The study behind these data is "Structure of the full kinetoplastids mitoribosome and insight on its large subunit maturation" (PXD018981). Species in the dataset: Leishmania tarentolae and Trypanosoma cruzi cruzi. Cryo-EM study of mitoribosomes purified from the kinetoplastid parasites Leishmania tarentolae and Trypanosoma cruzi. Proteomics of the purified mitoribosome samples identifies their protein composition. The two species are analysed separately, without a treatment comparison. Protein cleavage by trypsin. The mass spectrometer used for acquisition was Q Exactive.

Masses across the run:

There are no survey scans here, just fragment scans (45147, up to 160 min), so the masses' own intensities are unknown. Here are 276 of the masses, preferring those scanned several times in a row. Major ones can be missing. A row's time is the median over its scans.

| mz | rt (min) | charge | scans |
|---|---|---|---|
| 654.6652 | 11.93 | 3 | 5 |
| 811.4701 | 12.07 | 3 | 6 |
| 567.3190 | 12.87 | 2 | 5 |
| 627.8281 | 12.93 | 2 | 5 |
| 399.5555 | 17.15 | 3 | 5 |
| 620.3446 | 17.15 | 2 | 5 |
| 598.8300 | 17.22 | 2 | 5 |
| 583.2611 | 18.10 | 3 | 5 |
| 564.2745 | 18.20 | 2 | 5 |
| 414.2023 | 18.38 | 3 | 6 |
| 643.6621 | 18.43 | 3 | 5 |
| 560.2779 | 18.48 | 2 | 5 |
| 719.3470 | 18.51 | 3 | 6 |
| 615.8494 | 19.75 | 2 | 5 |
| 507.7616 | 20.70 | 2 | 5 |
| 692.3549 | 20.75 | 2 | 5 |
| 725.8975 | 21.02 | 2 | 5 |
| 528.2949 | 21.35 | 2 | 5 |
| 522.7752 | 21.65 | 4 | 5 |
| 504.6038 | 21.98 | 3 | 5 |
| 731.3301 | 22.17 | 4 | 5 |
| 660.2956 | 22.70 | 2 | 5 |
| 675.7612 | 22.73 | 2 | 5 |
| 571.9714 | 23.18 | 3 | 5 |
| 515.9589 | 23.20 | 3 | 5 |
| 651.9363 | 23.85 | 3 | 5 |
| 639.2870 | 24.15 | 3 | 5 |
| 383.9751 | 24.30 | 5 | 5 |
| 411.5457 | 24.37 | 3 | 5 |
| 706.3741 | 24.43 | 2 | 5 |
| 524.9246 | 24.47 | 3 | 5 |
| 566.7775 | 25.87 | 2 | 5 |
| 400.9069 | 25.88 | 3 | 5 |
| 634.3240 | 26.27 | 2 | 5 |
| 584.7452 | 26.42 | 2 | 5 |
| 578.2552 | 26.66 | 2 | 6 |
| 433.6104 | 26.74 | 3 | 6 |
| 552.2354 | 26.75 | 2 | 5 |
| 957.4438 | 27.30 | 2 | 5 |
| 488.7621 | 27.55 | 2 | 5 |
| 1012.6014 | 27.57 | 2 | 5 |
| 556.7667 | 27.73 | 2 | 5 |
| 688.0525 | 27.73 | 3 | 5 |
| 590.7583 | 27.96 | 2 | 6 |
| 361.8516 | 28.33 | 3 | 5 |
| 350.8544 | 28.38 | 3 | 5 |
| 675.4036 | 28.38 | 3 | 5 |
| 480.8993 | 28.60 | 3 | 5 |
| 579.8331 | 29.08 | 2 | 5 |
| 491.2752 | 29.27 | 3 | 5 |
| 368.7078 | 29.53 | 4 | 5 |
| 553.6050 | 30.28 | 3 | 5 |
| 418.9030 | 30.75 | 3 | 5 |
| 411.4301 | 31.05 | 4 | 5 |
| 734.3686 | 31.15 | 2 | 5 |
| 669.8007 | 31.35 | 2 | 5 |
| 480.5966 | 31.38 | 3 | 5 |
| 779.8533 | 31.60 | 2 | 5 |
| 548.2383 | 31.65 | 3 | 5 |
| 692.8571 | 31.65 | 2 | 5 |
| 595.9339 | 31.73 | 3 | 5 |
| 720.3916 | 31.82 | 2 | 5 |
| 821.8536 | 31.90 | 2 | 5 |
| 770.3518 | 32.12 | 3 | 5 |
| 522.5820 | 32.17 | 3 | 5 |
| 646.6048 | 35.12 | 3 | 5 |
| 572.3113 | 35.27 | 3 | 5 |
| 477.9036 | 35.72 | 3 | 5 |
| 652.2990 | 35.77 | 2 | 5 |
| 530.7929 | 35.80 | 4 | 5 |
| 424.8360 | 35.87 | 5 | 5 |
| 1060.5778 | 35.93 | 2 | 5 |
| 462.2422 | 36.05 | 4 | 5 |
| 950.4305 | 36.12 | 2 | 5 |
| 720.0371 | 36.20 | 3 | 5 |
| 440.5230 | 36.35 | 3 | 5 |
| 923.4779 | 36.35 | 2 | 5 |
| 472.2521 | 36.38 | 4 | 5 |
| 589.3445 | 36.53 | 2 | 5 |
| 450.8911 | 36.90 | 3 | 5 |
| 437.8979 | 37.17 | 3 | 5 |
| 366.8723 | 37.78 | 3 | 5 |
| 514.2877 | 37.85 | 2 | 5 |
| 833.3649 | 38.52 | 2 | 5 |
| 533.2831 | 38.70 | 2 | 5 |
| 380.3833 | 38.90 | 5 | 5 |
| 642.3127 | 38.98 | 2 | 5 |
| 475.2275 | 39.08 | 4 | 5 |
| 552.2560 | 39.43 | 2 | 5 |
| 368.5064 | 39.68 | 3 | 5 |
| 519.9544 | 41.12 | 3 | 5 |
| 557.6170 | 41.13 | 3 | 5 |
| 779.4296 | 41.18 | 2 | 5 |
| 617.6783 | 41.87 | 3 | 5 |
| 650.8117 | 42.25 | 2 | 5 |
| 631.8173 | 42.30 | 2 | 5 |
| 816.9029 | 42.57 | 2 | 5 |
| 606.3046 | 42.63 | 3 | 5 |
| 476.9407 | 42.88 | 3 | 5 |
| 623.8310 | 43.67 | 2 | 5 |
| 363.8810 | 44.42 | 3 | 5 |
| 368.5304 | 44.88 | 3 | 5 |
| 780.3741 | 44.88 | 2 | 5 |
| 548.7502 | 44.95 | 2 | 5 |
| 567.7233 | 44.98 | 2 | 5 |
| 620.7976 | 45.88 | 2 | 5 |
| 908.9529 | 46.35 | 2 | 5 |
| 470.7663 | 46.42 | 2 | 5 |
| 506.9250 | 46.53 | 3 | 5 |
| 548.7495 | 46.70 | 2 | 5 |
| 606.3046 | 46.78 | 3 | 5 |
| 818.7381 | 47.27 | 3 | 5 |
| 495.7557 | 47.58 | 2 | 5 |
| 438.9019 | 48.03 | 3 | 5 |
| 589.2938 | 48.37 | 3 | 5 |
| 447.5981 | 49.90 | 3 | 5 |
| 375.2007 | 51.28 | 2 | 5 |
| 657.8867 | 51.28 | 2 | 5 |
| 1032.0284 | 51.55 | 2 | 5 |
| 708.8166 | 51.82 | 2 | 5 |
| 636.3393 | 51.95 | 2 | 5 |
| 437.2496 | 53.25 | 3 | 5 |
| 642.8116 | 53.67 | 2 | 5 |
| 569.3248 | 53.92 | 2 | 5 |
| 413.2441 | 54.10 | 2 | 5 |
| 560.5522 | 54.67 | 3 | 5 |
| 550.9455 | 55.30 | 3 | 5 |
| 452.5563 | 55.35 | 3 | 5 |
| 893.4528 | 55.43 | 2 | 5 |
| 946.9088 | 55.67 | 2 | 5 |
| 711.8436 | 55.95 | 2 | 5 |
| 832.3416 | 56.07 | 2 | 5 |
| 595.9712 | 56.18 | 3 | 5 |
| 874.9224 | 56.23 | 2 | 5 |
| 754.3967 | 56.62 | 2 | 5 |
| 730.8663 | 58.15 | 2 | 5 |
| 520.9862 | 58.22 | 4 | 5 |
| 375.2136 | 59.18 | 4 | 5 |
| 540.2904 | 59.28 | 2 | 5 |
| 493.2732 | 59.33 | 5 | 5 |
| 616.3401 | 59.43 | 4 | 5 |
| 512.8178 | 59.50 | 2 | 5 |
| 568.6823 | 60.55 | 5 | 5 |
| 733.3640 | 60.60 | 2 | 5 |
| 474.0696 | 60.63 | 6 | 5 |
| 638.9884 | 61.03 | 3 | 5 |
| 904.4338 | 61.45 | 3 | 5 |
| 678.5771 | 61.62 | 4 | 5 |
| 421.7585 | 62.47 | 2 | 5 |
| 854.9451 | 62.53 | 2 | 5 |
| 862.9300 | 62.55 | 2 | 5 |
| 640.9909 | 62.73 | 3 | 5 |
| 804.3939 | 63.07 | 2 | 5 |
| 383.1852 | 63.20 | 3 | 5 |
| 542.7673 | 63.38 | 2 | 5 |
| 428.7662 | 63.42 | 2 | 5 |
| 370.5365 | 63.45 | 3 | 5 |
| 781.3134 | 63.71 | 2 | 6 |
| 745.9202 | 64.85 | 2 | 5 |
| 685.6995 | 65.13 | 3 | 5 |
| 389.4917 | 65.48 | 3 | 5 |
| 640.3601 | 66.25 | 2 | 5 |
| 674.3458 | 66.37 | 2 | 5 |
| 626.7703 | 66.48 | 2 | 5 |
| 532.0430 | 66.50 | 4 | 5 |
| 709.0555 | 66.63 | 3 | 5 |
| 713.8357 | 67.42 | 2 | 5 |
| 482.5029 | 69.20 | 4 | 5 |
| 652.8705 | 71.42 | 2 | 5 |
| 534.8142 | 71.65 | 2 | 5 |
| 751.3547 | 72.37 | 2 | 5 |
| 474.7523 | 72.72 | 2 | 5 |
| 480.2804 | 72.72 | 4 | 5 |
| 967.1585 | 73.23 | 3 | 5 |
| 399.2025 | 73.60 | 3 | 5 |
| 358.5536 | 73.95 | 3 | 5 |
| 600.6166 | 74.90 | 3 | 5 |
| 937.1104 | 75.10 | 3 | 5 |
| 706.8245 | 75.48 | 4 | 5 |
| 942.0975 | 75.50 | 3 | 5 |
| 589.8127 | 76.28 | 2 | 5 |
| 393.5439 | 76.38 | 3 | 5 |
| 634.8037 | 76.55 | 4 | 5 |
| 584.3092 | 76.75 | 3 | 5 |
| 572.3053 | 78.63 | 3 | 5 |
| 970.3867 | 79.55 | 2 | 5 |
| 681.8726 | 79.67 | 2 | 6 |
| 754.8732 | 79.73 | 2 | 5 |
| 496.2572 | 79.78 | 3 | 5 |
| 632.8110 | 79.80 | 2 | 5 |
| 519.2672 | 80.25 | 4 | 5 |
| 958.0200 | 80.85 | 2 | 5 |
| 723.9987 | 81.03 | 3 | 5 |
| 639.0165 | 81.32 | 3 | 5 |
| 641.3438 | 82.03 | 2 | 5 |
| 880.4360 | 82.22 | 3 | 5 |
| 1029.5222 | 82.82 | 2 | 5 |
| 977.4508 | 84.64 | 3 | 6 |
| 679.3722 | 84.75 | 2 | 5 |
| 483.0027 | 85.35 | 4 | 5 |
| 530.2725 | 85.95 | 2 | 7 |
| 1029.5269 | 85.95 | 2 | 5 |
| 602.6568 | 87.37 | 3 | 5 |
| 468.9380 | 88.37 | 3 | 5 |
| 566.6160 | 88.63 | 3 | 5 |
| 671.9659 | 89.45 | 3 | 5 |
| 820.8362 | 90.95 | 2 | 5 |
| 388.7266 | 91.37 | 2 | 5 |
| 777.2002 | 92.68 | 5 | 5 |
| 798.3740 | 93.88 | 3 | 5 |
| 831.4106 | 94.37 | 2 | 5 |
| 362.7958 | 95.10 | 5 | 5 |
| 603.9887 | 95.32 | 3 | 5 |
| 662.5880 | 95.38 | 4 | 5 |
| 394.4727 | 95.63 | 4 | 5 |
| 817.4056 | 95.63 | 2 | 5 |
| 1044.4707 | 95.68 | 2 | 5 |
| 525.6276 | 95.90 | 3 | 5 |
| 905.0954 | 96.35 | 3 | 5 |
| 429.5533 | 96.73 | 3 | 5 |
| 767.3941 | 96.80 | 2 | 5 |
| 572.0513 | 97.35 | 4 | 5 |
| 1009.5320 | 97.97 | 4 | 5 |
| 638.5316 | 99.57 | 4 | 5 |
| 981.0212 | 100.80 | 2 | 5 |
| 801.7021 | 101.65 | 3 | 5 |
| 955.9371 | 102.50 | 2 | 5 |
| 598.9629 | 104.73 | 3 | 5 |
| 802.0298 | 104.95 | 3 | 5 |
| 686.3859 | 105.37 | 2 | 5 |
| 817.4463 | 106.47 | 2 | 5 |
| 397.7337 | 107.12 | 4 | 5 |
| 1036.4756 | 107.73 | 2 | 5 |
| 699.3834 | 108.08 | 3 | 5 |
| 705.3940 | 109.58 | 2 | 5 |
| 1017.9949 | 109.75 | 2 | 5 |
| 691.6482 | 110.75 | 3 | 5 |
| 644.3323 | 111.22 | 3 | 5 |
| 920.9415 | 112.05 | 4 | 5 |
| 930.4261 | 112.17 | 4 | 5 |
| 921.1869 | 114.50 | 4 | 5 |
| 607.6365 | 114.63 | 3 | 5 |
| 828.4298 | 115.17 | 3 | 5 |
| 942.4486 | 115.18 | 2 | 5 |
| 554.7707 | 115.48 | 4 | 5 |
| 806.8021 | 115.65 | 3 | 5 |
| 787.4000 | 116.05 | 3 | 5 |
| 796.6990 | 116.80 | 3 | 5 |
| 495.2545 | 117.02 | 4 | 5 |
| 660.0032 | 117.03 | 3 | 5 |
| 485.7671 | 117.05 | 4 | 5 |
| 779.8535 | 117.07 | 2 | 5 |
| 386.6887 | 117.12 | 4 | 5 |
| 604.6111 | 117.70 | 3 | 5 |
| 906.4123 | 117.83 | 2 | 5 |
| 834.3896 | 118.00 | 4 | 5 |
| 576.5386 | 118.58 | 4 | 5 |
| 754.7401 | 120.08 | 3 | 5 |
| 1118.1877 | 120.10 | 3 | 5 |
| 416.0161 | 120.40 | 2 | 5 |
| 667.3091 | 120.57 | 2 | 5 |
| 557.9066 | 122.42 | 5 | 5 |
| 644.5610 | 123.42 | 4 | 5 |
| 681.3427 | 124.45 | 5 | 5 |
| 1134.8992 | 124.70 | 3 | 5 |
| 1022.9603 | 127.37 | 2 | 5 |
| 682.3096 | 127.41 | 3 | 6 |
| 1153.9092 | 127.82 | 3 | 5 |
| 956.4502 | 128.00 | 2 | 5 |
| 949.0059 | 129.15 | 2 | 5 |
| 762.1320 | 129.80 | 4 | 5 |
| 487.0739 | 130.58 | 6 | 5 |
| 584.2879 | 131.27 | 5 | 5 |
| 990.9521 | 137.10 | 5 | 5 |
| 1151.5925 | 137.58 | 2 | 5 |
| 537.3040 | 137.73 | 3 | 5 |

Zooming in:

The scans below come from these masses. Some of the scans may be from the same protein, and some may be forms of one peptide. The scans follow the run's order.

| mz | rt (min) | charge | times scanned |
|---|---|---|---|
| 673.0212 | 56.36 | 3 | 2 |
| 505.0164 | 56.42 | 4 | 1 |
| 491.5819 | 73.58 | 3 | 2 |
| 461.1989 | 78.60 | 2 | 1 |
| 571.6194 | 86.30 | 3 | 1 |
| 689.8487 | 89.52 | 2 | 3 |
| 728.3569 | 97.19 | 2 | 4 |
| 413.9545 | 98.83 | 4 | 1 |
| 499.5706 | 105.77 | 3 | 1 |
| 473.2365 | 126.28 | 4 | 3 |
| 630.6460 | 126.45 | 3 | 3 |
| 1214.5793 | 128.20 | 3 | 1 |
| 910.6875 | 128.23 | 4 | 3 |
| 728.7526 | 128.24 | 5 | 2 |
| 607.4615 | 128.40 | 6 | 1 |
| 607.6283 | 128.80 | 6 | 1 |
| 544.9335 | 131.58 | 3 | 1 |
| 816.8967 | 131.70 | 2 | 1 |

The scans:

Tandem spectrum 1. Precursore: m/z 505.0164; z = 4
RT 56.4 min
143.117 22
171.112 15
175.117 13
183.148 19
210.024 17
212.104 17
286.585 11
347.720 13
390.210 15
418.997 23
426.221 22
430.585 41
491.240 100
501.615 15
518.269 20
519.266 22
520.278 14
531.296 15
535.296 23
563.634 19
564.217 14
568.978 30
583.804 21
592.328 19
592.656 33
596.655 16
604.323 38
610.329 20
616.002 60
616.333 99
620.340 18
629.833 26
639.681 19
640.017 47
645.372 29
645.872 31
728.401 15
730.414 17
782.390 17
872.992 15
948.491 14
Likeliest peptide: ASAVHRQTPLSQHIGAMGR
Posterior probability: 0.99
Fragment assignments:
491.240 → y5
604.323 → y6
629.833 → b12-H2O²⁺
426.221 → b8²⁺
583.804 → y11²⁺
563.634 → y15³⁺
620.340 → y17³⁺
212.104 → b3-H2O
596.655 → y16³⁺
531.296 → b10²⁺
948.491 → b9
175.117 → y1

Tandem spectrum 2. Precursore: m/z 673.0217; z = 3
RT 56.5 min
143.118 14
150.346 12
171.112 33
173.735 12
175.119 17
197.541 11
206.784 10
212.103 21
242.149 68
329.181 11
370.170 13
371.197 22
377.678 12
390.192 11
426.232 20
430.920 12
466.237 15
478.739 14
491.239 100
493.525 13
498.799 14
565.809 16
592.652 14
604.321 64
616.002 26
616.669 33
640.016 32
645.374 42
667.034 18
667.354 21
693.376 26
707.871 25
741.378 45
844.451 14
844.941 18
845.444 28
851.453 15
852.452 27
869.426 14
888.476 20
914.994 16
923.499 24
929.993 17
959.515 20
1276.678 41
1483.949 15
Same neutral mass as scan 1, in a different charge state and at about the same time. Recurring here: scan 1's b8²⁺, y1, y5 and y6.
Likeliest peptide: ASAVHRQTPLSQHIGAMGR
Posterior probability: 0.99
Fragment assignments:
491.239 → y5
242.149 → int(IGA)
604.321 → y6
741.378 → y7
1276.678 → b12
171.112 → int(AV)
845.444 → y15²⁺ iso1
371.197 → y7²⁺
667.354 → parent-NH3³⁺
212.103 → b3-H2O
426.232 → b8²⁺
844.941 → y15²⁺
929.993 → y17²⁺
175.119 → y1
565.809 → b11-H2O²⁺
851.453 → b8
466.237 → b5
478.739 → y9²⁺
143.118 → int(AV-CO)
869.426 → y8
329.181 → b4

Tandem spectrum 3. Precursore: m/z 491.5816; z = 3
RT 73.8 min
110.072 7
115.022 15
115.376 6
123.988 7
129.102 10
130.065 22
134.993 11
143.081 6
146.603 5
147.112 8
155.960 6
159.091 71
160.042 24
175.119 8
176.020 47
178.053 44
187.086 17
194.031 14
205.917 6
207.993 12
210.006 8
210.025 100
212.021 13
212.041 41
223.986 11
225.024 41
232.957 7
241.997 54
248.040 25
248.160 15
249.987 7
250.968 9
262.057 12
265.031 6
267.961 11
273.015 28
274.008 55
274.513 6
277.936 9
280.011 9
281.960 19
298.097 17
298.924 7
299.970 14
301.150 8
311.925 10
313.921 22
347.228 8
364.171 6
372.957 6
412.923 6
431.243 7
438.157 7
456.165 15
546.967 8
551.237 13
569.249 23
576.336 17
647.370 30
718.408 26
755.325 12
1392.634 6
Likeliest peptide: C(+57.02)HGTLWAATQVTK
Posterior probability: 0.99
Fragment assignments:
159.091 → Imm-W
647.370 → y6
718.408 → y7
569.249 → b5
298.097 → b2
576.336 → y5
456.165 → b4
248.160 → y2
551.237 → b5-H2O
755.325 → b6
129.102 → y1-H2O
347.228 → y3
301.150 → int(ATQ)
147.112 → y1
110.072 → Imm-H
438.157 → b4-H2O

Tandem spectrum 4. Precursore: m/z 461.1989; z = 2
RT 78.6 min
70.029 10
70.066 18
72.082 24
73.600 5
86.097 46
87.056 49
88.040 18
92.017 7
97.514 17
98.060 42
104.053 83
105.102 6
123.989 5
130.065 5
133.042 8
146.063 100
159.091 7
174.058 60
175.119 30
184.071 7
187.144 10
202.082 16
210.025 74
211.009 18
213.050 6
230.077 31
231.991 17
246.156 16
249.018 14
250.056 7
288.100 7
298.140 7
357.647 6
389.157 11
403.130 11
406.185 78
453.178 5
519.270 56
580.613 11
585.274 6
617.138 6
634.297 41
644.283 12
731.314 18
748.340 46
Likeliest peptide: (+42.01)-MNDIC(+57.02)AR
Posterior probability: 0.99
Fragment assignments:
146.063 → a1
104.053 → Imm-M
406.185 → y3
174.058 → b1
519.270 → y4
87.056 → Imm-N
86.097 → Imm-L/I
748.340 → y6
634.297 → y5
230.077 → int(ND)
175.119 → y1
731.314 → y6-NH3
88.040 → Imm-D
202.082 → int(ND-CO)
246.156 → y2
389.157 → y3-NH3
403.130 → b3
133.042 → Imm-C(cam)
288.100 → b2

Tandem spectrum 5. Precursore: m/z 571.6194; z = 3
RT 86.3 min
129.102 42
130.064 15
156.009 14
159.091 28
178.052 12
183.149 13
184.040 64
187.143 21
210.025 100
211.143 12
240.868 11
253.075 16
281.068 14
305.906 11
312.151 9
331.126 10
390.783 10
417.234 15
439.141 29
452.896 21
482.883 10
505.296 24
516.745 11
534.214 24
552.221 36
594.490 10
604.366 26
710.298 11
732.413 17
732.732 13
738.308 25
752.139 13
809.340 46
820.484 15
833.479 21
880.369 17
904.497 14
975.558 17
Likeliest peptide: C(+39.99)HGTLWAATQVTKEK
Posterior probability: 0.75
Fragment assignments:
809.340 → b7
129.102 → y1-H2O
552.221 → b5
439.141 → b4
159.091 → Imm-W
604.366 → y5
738.308 → b6
505.296 → y4
534.214 → b5-H2O
833.479 → y7
880.369 → b8
732.413 → y6
975.558 → y9
253.075 → a2
417.234 → y7²⁺
904.497 → y8
281.068 → b2

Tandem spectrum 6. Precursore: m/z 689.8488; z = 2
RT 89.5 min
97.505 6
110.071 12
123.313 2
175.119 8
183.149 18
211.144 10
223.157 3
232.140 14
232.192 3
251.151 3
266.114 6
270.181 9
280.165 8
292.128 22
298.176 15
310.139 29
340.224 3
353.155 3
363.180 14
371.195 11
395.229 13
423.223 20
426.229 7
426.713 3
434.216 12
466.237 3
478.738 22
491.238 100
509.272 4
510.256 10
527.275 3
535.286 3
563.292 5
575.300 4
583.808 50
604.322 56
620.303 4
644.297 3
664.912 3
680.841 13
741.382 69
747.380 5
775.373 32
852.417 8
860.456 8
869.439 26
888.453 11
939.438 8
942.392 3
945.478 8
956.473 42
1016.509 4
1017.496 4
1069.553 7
Against scan 1, this peptide measures about 638.35 Da lighter. Shared peaks include that scan's y1, y5, y6 and y11²⁺. Shifted by that mass: scan 1's b9 to 310.139 (b3 here).
Likeliest peptide: (-17.03)-QTPLSQHIGAMGR
Posterior probability: 0.99
Fragment assignments:
491.238 → y5
741.382 → y7
604.322 → y6
583.808 → y11²⁺
956.473 → y9
775.373 → b7
310.139 → b3
869.439 → y8
478.738 → y9²⁺
292.128 → b3-H2O
423.223 → b4
183.149 → int(PL-CO)
298.176 → int(PLS)
232.140 → y2
363.180 → y3
395.229 → a4
680.841 → parent-H2O²⁺
110.071 → Imm-H
434.216 → y4
888.453 → b8
371.195 → y7²⁺
211.144 → int(PL)
510.256 → b5
280.165 → int(PLS-H2O)
852.417 → y8-NH3
939.438 → y9-NH3
860.456 → a8
175.119 → y1
945.478 → b9
1069.553 → y10
747.380 → a7
563.292 → int(PLSQH)
1016.509 → b10
620.303 → b6-H2O
575.300 → y11-NH3²⁺
426.713 → y8-NH3²⁺
535.286 → y10²⁺
466.237 → int(LSQH)
353.155 → int(SQH)
223.157 → int(HI-CO)
251.151 → int(HI)

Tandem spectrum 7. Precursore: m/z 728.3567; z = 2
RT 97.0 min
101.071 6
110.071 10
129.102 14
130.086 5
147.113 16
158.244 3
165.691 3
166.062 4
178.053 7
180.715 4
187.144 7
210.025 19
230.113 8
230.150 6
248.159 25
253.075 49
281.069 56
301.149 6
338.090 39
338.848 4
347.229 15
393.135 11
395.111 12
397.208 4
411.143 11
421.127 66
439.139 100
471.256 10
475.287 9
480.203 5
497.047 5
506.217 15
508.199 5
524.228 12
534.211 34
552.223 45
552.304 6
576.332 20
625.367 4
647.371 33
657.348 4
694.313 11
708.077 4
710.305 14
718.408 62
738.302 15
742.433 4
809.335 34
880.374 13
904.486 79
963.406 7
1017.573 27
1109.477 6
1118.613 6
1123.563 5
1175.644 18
Relative to scan 3, this peptide measures about 17.02 Da lighter. Shared peaks include scan 3's y1, y2, y3, y5, y6 and y7. Moved by the same mass: scan 3's b2 to 281.069, b4 to 439.139, b5 to 552.223, b6 to 738.302.
Likeliest peptide: C(+39.99)HGTLWAATQVTK
Posterior probability: 0.75
Fragment assignments:
439.139 → b4
904.486 → y8
421.127 → b4-H2O
718.408 → y7
281.069 → b2
253.075 → a2
552.223 → b5
338.090 → b3
534.211 → b5-H2O
809.335 → b7
647.371 → y6
1017.573 → y9
248.159 → y2
576.332 → y5
1175.644 → y11
147.113 → y1
738.302 → b6
347.229 → y3
129.102 → y1-H2O
710.305 → a6
880.374 → b8
524.228 → a5
411.143 → a4
110.071 → Imm-H
475.287 → y4
230.113 → int(TQ)
963.406 → b9-H2O
1118.613 → y10
230.150 → y2-H2O
101.071 → Imm-Q
301.149 → int(ATQ)
1109.477 → b10
130.086 → y1-NH3

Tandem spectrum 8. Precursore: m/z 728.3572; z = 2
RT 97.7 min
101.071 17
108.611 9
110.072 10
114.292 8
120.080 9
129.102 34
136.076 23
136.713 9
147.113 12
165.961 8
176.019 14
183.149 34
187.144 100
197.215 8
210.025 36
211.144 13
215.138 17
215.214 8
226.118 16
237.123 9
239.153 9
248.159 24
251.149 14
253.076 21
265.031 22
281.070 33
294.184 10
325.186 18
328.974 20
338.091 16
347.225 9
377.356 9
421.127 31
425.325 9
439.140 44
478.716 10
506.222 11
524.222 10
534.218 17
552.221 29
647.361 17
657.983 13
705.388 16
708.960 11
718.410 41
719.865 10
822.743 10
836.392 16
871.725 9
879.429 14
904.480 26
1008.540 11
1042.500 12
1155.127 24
Against scan 3, the neutral mass is about 17.02 Da lighter. Recurring here: scan 3's y1, y2, y3, y6 and y7. Moved by the same mass: scan 3's b2 to 281.070, b4 to 439.140, b5 to 552.221.
Likeliest peptide: C(+39.99)HGTLWAATQVTK
Posterior probability: 0.75
Fragment assignments:
439.140 → b4
718.410 → y7
129.102 → y1-H2O
281.070 → b2
421.127 → b4-H2O
552.221 → b5
904.480 → y8
248.159 → y2
253.076 → a2
534.218 → b5-H2O
101.071 → Imm-Q
647.361 → y6
338.091 → b3
147.113 → y1
110.072 → Imm-H
347.225 → y3

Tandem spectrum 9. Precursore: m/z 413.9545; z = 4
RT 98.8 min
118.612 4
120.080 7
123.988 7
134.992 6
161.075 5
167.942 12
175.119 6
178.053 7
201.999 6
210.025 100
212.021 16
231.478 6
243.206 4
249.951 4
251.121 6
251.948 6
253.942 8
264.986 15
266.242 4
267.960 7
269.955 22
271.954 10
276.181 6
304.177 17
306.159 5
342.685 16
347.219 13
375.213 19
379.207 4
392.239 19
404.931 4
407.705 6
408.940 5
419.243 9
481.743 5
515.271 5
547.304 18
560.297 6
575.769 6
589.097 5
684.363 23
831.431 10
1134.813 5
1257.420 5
Likeliest peptide: RFAQGMMFHQLMR
Posterior probability: 0.99
Fragment assignments:
684.363 → y5
375.213 → b3
547.304 → y4
304.177 → b2
342.685 → y5²⁺
347.219 → a3
831.431 → y6
419.243 → y3
120.080 → Imm-F
575.769 → y9²⁺
407.705 → y6-NH3²⁺
276.181 → a2
175.119 → y1
560.297 → b5
306.159 → y2
481.743 → y7²⁺
379.207 → int(HQL)

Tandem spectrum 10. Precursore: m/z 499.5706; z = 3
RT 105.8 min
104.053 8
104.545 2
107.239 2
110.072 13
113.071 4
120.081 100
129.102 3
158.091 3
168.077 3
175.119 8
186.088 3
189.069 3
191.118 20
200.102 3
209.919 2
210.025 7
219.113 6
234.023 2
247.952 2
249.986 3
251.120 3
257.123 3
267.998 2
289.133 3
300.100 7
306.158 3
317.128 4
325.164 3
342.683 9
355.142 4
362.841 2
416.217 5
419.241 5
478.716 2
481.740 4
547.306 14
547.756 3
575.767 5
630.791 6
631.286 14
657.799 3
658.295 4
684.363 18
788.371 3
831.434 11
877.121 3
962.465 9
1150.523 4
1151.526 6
Compared with scan 9, this peptide measures about 156.10 Da lighter. Recurring here: that scan's y2, y3, y4, y5, y5²⁺, y6, y7²⁺ and y9²⁺. Moved by the same mass: scan 9's b3 to 219.113 (b2 here).
Likeliest peptide: FAQGMMFHQLMR
Posterior probability: 0.99
Fragment assignments:
120.081 → Imm-F
191.118 → a2
684.363 → y5
547.306 → y4
631.286 → y10-NH3²⁺
110.072 → Imm-H
831.434 → y6
342.683 → y5²⁺
962.465 → y7
104.053 → Imm-M
175.119 → y1
219.113 → b2
1151.526 → y9 iso1
416.217 → y6²⁺
419.241 → y3
575.767 → y9²⁺
317.128 → int(QGM)
481.740 → y7²⁺
1150.523 → y9
289.133 → y2-NH3
158.091 → y1-NH3
189.069 → int(GM)
257.123 → int(AQG)
200.102 → int(AQ)
306.158 → y2
186.088 → int(QG)

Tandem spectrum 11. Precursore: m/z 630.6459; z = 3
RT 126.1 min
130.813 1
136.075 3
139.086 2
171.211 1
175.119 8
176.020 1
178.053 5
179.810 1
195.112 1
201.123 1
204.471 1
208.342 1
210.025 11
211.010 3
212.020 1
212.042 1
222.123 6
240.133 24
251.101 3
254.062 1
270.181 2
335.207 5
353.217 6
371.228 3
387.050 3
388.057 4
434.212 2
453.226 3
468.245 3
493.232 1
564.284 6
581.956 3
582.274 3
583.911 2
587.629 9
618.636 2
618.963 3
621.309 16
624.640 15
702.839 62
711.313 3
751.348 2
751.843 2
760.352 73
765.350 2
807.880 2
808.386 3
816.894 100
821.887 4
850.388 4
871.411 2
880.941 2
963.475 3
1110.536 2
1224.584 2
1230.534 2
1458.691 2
Likeliest peptide: EKLDYNFIREEFMR
Posterior probability: 0.99
Fragment assignments:
816.894 → y12²⁺
760.352 → y11²⁺
702.839 → y10²⁺
240.133 → b2-H2O
621.309 → y9²⁺
624.640 → parent-H2O³⁺
587.629 → y13³⁺
175.119 → y1
564.284 → y8²⁺
353.217 → b3-H2O
850.388 → y6-NH3
963.475 → y7-NH3
453.226 → y3
136.075 → Imm-Y
371.228 → b3
468.245 → b4-H2O
808.386 → y12-NH3²⁺
711.313 → y5
582.274 → y4
751.843 → y11-NH3²⁺
880.941 → y13²⁺
434.212 → y6²⁺
751.348 → y11-H2O²⁺
1110.536 → y8-NH3
1224.584 → y9-NH3

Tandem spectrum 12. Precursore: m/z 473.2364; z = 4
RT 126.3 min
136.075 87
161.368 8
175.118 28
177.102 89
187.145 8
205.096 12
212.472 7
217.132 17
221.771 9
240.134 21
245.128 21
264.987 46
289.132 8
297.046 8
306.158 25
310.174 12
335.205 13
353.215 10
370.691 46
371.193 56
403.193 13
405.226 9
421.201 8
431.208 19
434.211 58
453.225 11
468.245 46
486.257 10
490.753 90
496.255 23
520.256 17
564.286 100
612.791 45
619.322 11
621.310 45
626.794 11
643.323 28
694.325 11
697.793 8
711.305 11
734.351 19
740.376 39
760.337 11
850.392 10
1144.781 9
The same neutral mass as scan 11, in a different charge state and at about the same time. Recurring here: that scan's y1, y3, y5, y6²⁺, y8²⁺ and y9²⁺.
Likeliest peptide: EKLDYNFIREEFMR
Posterior probability: 0.99
Fragment assignments:
564.286 → y8²⁺
490.753 → y7²⁺
136.075 → Imm-Y
434.211 → y6²⁺
468.245 → b4-H2O
612.791 → y9-NH3²⁺
621.310 → y9²⁺
175.118 → y1
306.158 → y2
240.134 → b2-H2O
694.325 → y10-NH3²⁺
711.305 → y5
453.225 → y3
850.392 → y6-NH3
486.257 → b4
353.215 → b3-H2O
289.132 → y2-NH3

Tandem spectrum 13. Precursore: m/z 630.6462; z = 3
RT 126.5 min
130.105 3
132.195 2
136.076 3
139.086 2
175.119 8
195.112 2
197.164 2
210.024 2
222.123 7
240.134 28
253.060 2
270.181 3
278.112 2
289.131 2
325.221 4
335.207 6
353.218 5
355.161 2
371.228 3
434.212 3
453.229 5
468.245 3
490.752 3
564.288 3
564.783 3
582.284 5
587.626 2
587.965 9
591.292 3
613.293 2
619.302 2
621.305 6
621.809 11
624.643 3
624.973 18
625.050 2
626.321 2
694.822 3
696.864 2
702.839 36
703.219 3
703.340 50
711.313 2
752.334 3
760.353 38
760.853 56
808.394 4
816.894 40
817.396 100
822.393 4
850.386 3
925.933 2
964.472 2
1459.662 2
Same neutral mass as scan 12, at another charge and at about the same time. The peaks in common include scan 12's y1, y3, y5, y6²⁺, y7²⁺, y8²⁺ and y9²⁺.
Likeliest peptide: EKLDYNFIREEFMR
Posterior probability: 0.99
Fragment assignments:
760.853 → y11²⁺ iso1
703.340 → y10²⁺ iso1
816.894 → y12²⁺
760.353 → y11²⁺
702.839 → y10²⁺
240.134 → b2-H2O
624.973 → parent-NH3³⁺
175.119 → y1
621.305 → y9²⁺
353.218 → b3-H2O
453.229 → y3
564.288 → y8²⁺
490.752 → y7²⁺
624.643 → parent-H2O³⁺
371.228 → b3
850.386 → y6-NH3
136.076 → Imm-Y
434.212 → y6²⁺
468.245 → b4-H2O
711.313 → y5
278.112 → int(YN)
289.131 → y2-NH3

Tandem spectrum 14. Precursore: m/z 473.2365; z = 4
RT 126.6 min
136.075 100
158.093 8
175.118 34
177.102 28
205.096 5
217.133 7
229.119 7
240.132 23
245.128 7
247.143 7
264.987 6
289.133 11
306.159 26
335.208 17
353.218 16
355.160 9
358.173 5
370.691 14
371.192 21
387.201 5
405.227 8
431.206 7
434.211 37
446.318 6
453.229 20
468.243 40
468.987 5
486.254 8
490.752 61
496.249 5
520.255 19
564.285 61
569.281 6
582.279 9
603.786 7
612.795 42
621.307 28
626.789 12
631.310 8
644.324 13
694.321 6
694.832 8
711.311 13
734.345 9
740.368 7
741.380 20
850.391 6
The same neutral mass as scan 13, in a different charge state and at about the same time. Recurring here: scan 13's y1, y3, y5, y6²⁺, y7²⁺, y8²⁺ and y9²⁺.
Likeliest peptide: EKLDYNFIREEFMR
Posterior probability: 0.99
Fragment assignments:
136.075 → Imm-Y
490.752 → y7²⁺
564.285 → y8²⁺
612.795 → y9-NH3²⁺
468.243 → b4-H2O
434.211 → y6²⁺
175.118 → y1
621.307 → y9²⁺
306.159 → y2
240.132 → b2-H2O
453.229 → y3
353.218 → b3-H2O
711.311 → y5
289.133 → y2-NH3
486.254 → b4
158.093 → y1-NH3
631.310 → b5-H2O
229.119 → int(LD)
694.321 → y10-NH3²⁺
850.391 → y6-NH3

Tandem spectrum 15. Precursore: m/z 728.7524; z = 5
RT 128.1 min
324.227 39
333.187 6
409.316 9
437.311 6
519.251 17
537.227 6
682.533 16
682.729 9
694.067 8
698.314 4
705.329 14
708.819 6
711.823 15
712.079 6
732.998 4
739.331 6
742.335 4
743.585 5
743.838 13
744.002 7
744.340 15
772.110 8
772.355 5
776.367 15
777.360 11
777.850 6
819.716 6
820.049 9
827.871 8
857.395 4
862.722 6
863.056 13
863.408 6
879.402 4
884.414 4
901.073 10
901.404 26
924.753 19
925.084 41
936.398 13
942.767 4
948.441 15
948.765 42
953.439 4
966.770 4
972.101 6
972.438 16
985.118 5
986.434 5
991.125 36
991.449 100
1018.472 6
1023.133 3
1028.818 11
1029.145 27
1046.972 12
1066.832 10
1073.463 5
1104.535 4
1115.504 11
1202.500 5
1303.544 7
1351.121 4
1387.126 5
Likeliest peptide: TMPLLIGAAADENLHGMHLTHLTEHC(+57.02)AWGESAR
Posterior probability: 0.99
Fragment assignments:
925.084 → y24³⁺ iso1
324.227 → int(PLL)
991.125 → y27³⁺
1029.145 → y28³⁺ iso1
901.404 → y23³⁺ iso1
924.753 → y24³⁺
519.251 → y5
972.438 → y26³⁺ iso1
744.340 → y19³⁺ iso1
776.367 → y7
948.441 → y25³⁺
705.329 → y6
863.056 → y22³⁺ iso1
936.398 → y8
1046.972 → y18²⁺
1115.504 → y19²⁺
777.360 → y13²⁺
1028.818 → y28³⁺
901.073 → y23³⁺
820.049 → y21³⁺ iso1
827.871 → y14²⁺
744.002 → y19³⁺
1303.544 → y11
437.311 → int(PLLI)
1018.472 → y17²⁺
708.819 → y12²⁺
972.101 → y26³⁺
862.722 → y22³⁺
537.227 → y9²⁺
819.716 → y21³⁺
333.187 → y3
1202.500 → y10
1073.463 → y9
698.314 → y18³⁺
884.414 → y15²⁺
1351.121 → y23²⁺

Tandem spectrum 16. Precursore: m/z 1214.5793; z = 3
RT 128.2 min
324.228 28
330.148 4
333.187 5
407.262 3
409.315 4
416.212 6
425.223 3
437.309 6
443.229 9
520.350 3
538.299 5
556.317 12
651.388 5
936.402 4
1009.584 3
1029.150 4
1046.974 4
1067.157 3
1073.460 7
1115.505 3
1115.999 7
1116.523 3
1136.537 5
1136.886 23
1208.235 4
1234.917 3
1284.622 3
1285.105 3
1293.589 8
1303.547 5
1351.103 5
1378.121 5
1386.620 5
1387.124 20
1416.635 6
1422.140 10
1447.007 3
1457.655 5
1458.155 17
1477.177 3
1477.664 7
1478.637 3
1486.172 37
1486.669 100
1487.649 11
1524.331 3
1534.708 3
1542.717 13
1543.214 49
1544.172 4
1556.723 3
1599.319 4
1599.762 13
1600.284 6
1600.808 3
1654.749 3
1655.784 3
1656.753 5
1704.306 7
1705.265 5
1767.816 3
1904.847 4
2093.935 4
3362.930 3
Likeliest peptide: TMPLLIGAAADENLHGMHLTHLTEHC(+57.02)AWGESAR picked at isotope +2
Posterior probability: 0.99
Fragment assignments:
1486.669 → y27²⁺ iso1
1543.214 → y28²⁺ iso1
1486.172 → y27²⁺
324.228 → int(PLL)
1387.124 → y24²⁺ iso1
1458.155 → y26²⁺ iso1
1542.717 → y28²⁺
556.317 → b5
1422.140 → y25²⁺
443.229 → b4
1293.589 → y22²⁺
1704.306 → y31²⁺
1477.664 → y27-NH3²⁺
1115.999 → y19²⁺ iso1
1073.460 → y9
437.309 → int(PLLI)
1416.635 → y12
651.388 → b6-H2O
1351.103 → y23²⁺
538.299 → b5-H2O
1303.547 → y11
1386.620 → y24²⁺
1457.655 → y26²⁺
333.187 → y3
1378.121 → y24-NH3²⁺
1208.235 → parent-NH3³⁺
330.148 → b3
1046.974 → y18²⁺
936.402 → y8
425.223 → b4-H2O
1767.816 → y15
1654.749 → y14
1655.784 → y30²⁺
1115.505 → y19²⁺
1477.177 → y27-H2O²⁺

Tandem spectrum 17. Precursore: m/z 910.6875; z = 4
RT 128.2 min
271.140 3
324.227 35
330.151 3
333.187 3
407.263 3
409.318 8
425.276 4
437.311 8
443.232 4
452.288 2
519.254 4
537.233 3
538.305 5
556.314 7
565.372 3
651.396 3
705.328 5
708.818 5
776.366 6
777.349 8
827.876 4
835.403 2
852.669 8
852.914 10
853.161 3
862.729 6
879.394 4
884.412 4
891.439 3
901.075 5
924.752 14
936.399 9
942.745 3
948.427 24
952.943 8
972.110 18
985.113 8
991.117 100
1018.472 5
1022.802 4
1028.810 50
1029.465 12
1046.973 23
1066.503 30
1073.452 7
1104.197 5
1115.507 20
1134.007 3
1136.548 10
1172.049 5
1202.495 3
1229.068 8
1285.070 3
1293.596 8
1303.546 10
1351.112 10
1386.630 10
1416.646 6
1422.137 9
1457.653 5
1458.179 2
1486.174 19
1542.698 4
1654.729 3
The same neutral mass as scan 15, at another charge and at about the same time. Recurring here: scan 15's y22³⁺, y23²⁺, y23³⁺, y24³⁺, y25³⁺, y26³⁺, y27³⁺ and y28³⁺.
Likeliest peptide: TMPLLIGAAADENLHGMHLTHLTEHC(+57.02)AWGESAR
Posterior probability: 0.99
Fragment assignments:
991.117 → y27³⁺
1028.810 → y28³⁺
324.227 → int(PLL)
1066.503 → y29³⁺
948.427 → y25³⁺
1046.973 → y18²⁺
1115.507 → y19²⁺
1486.174 → y27²⁺
972.110 → y26³⁺
924.752 → y24³⁺
1136.548 → y31³⁺
1386.630 → y24²⁺
1303.546 → y11
1351.112 → y23²⁺
852.914 → y31⁴⁺ iso1
936.399 → y8
1422.137 → y25²⁺
1293.596 → y22²⁺
1229.068 → y21²⁺
437.311 → int(PLLI)
952.943 → y16²⁺
852.669 → y31⁴⁺
777.349 → y13²⁺
556.314 → b5
1073.452 → y9
1416.646 → y12
862.729 → y22³⁺
776.366 → y7
538.305 → b5-H2O
1104.197 → y30³⁺
1172.049 → y20²⁺
705.328 → y6
901.075 → y23³⁺
708.818 → y12²⁺
1457.653 → y26²⁺
1018.472 → y17²⁺
827.876 → y14²⁺
884.412 → y15²⁺
443.232 → b4
519.254 → y5
1542.698 → y28²⁺
1285.070 → y22-NH3²⁺
651.396 → b6-H2O
565.372 → int(PLLIGA)
330.151 → b3
1202.495 → y10
537.233 → y9²⁺
333.187 → y3
1654.729 → y14
853.161 → y31⁴⁺ iso2
271.140 → int(GAAA)

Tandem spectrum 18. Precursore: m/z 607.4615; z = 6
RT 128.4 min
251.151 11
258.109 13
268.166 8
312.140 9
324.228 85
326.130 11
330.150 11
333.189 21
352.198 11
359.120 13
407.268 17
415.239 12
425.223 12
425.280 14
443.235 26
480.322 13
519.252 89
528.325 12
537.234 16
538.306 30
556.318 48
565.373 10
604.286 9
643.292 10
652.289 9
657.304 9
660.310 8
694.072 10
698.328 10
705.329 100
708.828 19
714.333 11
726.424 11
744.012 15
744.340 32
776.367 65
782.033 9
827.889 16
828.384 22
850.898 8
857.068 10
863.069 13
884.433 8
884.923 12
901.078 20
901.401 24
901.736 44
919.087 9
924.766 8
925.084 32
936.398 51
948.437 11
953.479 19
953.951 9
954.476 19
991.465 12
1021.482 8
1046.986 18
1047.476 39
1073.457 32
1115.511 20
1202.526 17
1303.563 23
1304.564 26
The same neutral mass as scan 15, at another charge and at about the same time. The peaks in common include scan 15's y15²⁺, y18²⁺, y18³⁺, y19²⁺, y19³⁺, y23³⁺, y24³⁺ and y25³⁺.
Likeliest peptide: TMPLLIGAAADENLHGMHLTHLTEHC(+57.02)AWGESAR
Posterior probability: 0.99
Fragment assignments:
705.329 → y6
519.252 → y5
324.228 → int(PLL)
776.367 → y7
936.398 → y8
556.318 → b5
744.340 → y19³⁺ iso1
1073.457 → y9
538.306 → b5-H2O
1304.564 → y11 iso1
443.235 → b4
1303.563 → y11
828.384 → y14²⁺ iso1
333.189 → y3
901.078 → y23³⁺
1115.511 → y19²⁺
708.828 → y12²⁺
1046.986 → y18²⁺
1202.526 → y10
827.889 → y14²⁺
537.234 → y9²⁺
744.012 → y19³⁺
258.109 → int(AAD)
359.120 → int(DEN)
528.325 → a5
415.239 → a4
425.223 → b4-H2O
948.437 → y25³⁺
251.151 → int(LH)
726.424 → b7
352.198 → int(HLT)
330.150 → b3
326.130 → int(HGM)
565.373 → int(PLLIGA)
698.328 → y18³⁺
312.140 → b3-H2O
652.289 → y11²⁺
884.433 → y15²⁺
924.766 → y24³⁺

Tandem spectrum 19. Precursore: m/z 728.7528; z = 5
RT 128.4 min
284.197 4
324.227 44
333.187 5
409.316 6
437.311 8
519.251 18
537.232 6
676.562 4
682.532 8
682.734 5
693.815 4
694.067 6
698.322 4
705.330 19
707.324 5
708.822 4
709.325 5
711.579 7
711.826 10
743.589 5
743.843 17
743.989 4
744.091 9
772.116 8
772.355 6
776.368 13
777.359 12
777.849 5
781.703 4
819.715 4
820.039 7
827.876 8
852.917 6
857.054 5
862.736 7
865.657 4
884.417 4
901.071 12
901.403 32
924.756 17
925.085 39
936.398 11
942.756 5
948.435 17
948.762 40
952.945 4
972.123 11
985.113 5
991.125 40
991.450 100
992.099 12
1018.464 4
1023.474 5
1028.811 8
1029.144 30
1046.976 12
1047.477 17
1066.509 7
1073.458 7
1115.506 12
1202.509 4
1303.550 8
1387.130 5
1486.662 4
Same precursor as scan 15 and at about the same time. Shared peaks include scan 15's y19²⁺, y21³⁺, y22³⁺, y23³⁺, y24³⁺, y25³⁺, y27³⁺ and y28³⁺.
Likeliest peptide: TMPLLIGAAADENLHGMHLTHLTEHC(+57.02)AWGESAR
Posterior probability: 0.99
Fragment assignments:
324.227 → int(PLL)
991.125 → y27³⁺
948.762 → y25³⁺ iso1
925.085 → y24³⁺ iso1
901.403 → y23³⁺ iso1
705.330 → y6
519.251 → y5
948.435 → y25³⁺
924.756 → y24³⁺
1047.477 → y18²⁺ iso1
776.368 → y7
901.071 → y23³⁺
1046.976 → y18²⁺
777.359 → y13²⁺
1115.506 → y19²⁺
936.398 → y8
1303.550 → y11
437.311 → int(PLLI)
1028.811 → y28³⁺
827.876 → y14²⁺
1073.458 → y9
862.736 → y22³⁺
1066.509 → y29³⁺
537.232 → y9²⁺
709.325 → y12²⁺ iso1
333.187 → y3
1018.464 → y17²⁺
708.822 → y12²⁺
884.417 → y15²⁺
952.945 → y16²⁺
781.703 → y20³⁺
819.715 → y21³⁺
284.197 → int(LIG)
1202.509 → y10
698.322 → y18³⁺

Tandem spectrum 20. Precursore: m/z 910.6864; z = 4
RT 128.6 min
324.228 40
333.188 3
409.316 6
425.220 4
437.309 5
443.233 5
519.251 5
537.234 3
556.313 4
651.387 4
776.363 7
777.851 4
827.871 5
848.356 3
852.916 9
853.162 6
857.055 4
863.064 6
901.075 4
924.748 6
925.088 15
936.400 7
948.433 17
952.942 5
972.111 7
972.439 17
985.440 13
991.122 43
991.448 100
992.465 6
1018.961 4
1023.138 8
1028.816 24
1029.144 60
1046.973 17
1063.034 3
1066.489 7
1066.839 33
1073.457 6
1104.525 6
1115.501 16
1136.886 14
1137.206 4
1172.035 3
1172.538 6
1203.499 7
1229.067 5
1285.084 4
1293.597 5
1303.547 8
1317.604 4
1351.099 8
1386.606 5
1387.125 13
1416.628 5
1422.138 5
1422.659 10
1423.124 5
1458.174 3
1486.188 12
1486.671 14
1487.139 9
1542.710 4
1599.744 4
Same precursor as scan 17 and at about the same time. Shared peaks include that scan's y24³⁺, y25²⁺, y25³⁺, y26³⁺, y27³⁺, y28²⁺, y28³⁺ and y29³⁺.
Likeliest peptide: TMPLLIGAAADENLHGMHLTHLTEHC(+57.02)AWGESAR
Posterior probability: 0.99
Fragment assignments:
991.448 → y27³⁺ iso1
1029.144 → y28³⁺ iso1
991.122 → y27³⁺
324.228 → int(PLL)
1028.816 → y28³⁺
1046.973 → y18²⁺
948.433 → y25³⁺
972.439 → y26³⁺ iso1
1115.501 → y19²⁺
925.088 → y24³⁺ iso1
1303.547 → y11
1351.099 → y23²⁺
776.363 → y7
1066.489 → y29³⁺
936.400 → y8
972.111 → y26³⁺
1172.538 → y20²⁺ iso1
1073.457 → y9
924.748 → y24³⁺
827.871 → y14²⁺
952.942 → y16²⁺
1386.606 → y24²⁺
443.233 → b4
437.309 → int(PLLI)
1293.597 → y22²⁺
1229.067 → y21²⁺
1422.138 → y25²⁺
519.251 → y5
1416.628 → y12
651.387 → b6-H2O
1542.710 → y28²⁺
425.220 → b4-H2O
901.075 → y23³⁺
556.313 → b5
1285.084 → y22-NH3²⁺
537.234 → y9²⁺
333.188 → y3
1172.035 → y20²⁺

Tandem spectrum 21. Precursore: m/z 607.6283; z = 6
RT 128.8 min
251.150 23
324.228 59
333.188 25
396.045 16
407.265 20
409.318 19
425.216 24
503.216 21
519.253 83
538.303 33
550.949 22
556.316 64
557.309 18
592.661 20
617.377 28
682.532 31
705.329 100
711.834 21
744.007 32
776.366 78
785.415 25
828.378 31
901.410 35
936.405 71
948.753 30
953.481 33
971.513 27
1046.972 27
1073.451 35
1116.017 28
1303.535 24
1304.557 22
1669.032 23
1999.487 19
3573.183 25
Likeliest peptide: TMPLLIGAAADENLHGMHLTHLTEHC(+57.02)AWGESAR picked at isotope +1
Posterior probability: 0.90
Fragment assignments:
705.329 → y6
519.253 → y5
776.366 → y7
936.405 → y8
556.316 → b5
324.228 → int(PLL)
1073.451 → y9
538.303 → b5-H2O
744.007 → y19³⁺
1046.972 → y18²⁺
333.188 → y3
425.216 → b4-H2O
1303.535 → y11
251.150 → int(LH)

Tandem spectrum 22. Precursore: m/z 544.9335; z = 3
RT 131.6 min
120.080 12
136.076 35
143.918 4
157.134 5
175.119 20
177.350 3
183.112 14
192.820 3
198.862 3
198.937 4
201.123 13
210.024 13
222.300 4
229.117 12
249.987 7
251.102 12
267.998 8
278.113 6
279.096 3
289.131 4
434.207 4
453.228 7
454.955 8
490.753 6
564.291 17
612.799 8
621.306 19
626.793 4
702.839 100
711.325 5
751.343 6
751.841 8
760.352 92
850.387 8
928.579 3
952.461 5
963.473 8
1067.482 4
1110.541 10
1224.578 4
Relative to scan 11, the neutral mass is about 257.14 Da lighter. Shared peaks include that scan's y1, y3, y6²⁺, y8²⁺, y9²⁺, y10²⁺ and y11²⁺.
Likeliest peptide: LDYNFIREEFMR
Posterior probability: 0.99
Fragment assignments:
702.839 → y10²⁺
760.352 → y11²⁺
136.076 → Imm-Y
175.119 → y1
621.306 → y9²⁺
564.291 → y8²⁺
201.123 → a2
120.080 → Imm-F
229.117 → b2
251.102 → int(DY-CO)
1110.541 → y8-NH3
751.841 → y11-NH3²⁺
963.473 → y7-NH3
612.799 → y9-NH3²⁺
850.387 → y6-NH3
453.228 → y3
490.753 → y7²⁺
278.113 → int(YN)
751.343 → y11-H2O²⁺
1224.578 → y9-NH3
434.207 → y6²⁺
289.131 → y2-NH3
279.096 → int(DY)

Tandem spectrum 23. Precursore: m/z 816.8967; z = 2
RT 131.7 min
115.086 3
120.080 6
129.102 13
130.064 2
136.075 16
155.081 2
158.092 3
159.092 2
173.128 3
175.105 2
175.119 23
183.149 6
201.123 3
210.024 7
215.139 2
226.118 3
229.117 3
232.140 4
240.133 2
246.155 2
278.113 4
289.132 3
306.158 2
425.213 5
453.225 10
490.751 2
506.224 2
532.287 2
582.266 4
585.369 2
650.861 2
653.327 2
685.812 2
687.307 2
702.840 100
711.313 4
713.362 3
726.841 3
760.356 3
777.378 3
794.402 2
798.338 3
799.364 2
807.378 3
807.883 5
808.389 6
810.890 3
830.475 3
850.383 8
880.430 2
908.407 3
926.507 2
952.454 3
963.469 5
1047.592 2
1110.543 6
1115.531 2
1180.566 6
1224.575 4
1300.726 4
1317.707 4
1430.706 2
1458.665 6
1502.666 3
Same neutral mass as scan 22, at another charge and at about the same time. Recurring here: scan 22's b2, y1, y3, y7²⁺, y10²⁺ and y11²⁺.
Likeliest peptide: LDYNFIREEFMR
Posterior probability: 0.99
Fragment assignments:
702.840 → y10²⁺
175.119 → y1
136.075 → Imm-Y
453.225 → y3
850.383 → y6-NH3
120.080 → Imm-F
1458.665 → b11
1110.543 → y8-NH3
1180.566 → b9
808.389 → parent-NH3²⁺
963.469 → y7-NH3
807.883 → parent-H2O²⁺
278.113 → int(YN)
582.266 → y4
711.313 → y5
1224.575 → y9-NH3
229.117 → b2
158.092 → y1-NH3
1502.666 → y11-NH3
289.132 → y2-NH3
201.123 → a2
760.356 → y11²⁺
490.751 → y7²⁺
506.224 → b4
306.158 → y2

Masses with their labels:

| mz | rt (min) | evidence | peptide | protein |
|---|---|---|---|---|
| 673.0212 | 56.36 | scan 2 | ASAVHRQTPLSQHIGAMGR | Uncharacterized protein (A0A2V2WU19) |
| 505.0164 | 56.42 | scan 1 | ASAVHRQTPLSQHIGAMGR | Uncharacterized protein (A0A2V2WU19) |
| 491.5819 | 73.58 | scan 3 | C(+57.02)HGTLWAATQVTK | Uncharacterized protein (A0A2V2WU19) |
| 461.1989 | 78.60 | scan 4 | (+42.01)-MNDIC(+57.02)AR | Uncharacterized protein (A0A2V2WU19) |
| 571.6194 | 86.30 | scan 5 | C(+39.99)HGTLWAATQVTKEK (uncertain) | Uncharacterized protein (A0A2V2WU19), if the peptide is right |
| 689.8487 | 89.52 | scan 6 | (-17.03)-QTPLSQHIGAMGR | Uncharacterized protein (A0A2V2WU19) |
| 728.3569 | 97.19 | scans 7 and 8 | C(+39.99)HGTLWAATQVTK (uncertain) | Uncharacterized protein (A0A2V2WU19), if the peptide is right |
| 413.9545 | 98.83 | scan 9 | RFAQGMMFHQLMR | Uncharacterized protein (A0A2V2WU19) |
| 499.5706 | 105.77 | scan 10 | FAQGMMFHQLMR | Uncharacterized protein (A0A2V2WU19) |
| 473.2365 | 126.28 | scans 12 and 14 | EKLDYNFIREEFMR | Uncharacterized protein (A0A2V2WU19) |
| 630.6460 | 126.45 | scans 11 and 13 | EKLDYNFIREEFMR | Uncharacterized protein (A0A2V2WU19) |
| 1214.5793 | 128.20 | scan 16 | TMPLLIGAAADENLHGMHLTHLTEHC(+57.02)AWGESAR picked at isotope +2 | Uncharacterized protein (A0A2V2WU19) |
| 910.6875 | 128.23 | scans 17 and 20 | TMPLLIGAAADENLHGMHLTHLTEHC(+57.02)AWGESAR | Uncharacterized protein (A0A2V2WU19) |
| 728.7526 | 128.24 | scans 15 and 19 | TMPLLIGAAADENLHGMHLTHLTEHC(+57.02)AWGESAR | Uncharacterized protein (A0A2V2WU19) |
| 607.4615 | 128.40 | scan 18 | TMPLLIGAAADENLHGMHLTHLTEHC(+57.02)AWGESAR | Uncharacterized protein (A0A2V2WU19) |
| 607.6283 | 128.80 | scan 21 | TMPLLIGAAADENLHGMHLTHLTEHC(+57.02)AWGESAR picked at isotope +1 | Uncharacterized protein (A0A2V2WU19) |
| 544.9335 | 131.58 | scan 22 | LDYNFIREEFMR | Uncharacterized protein (A0A2V2WU19) |
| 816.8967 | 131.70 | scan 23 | LDYNFIREEFMR | Uncharacterized protein (A0A2V2WU19) |

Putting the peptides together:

- Scans 1, 2, 3, 4, 6, 9, 10, 11, 12, 13, 14, 15, 16, 17, 18, 19, 20, 21, 22 and 23: 9 peptides of Uncharacterized protein (C3747_55g196c, A0A2V2WU19, Trypanosoma cruzi). These scans cover residues 1-47 and 53-104 of its 145 residues. Scans 5, 7 and 8 may belong here too.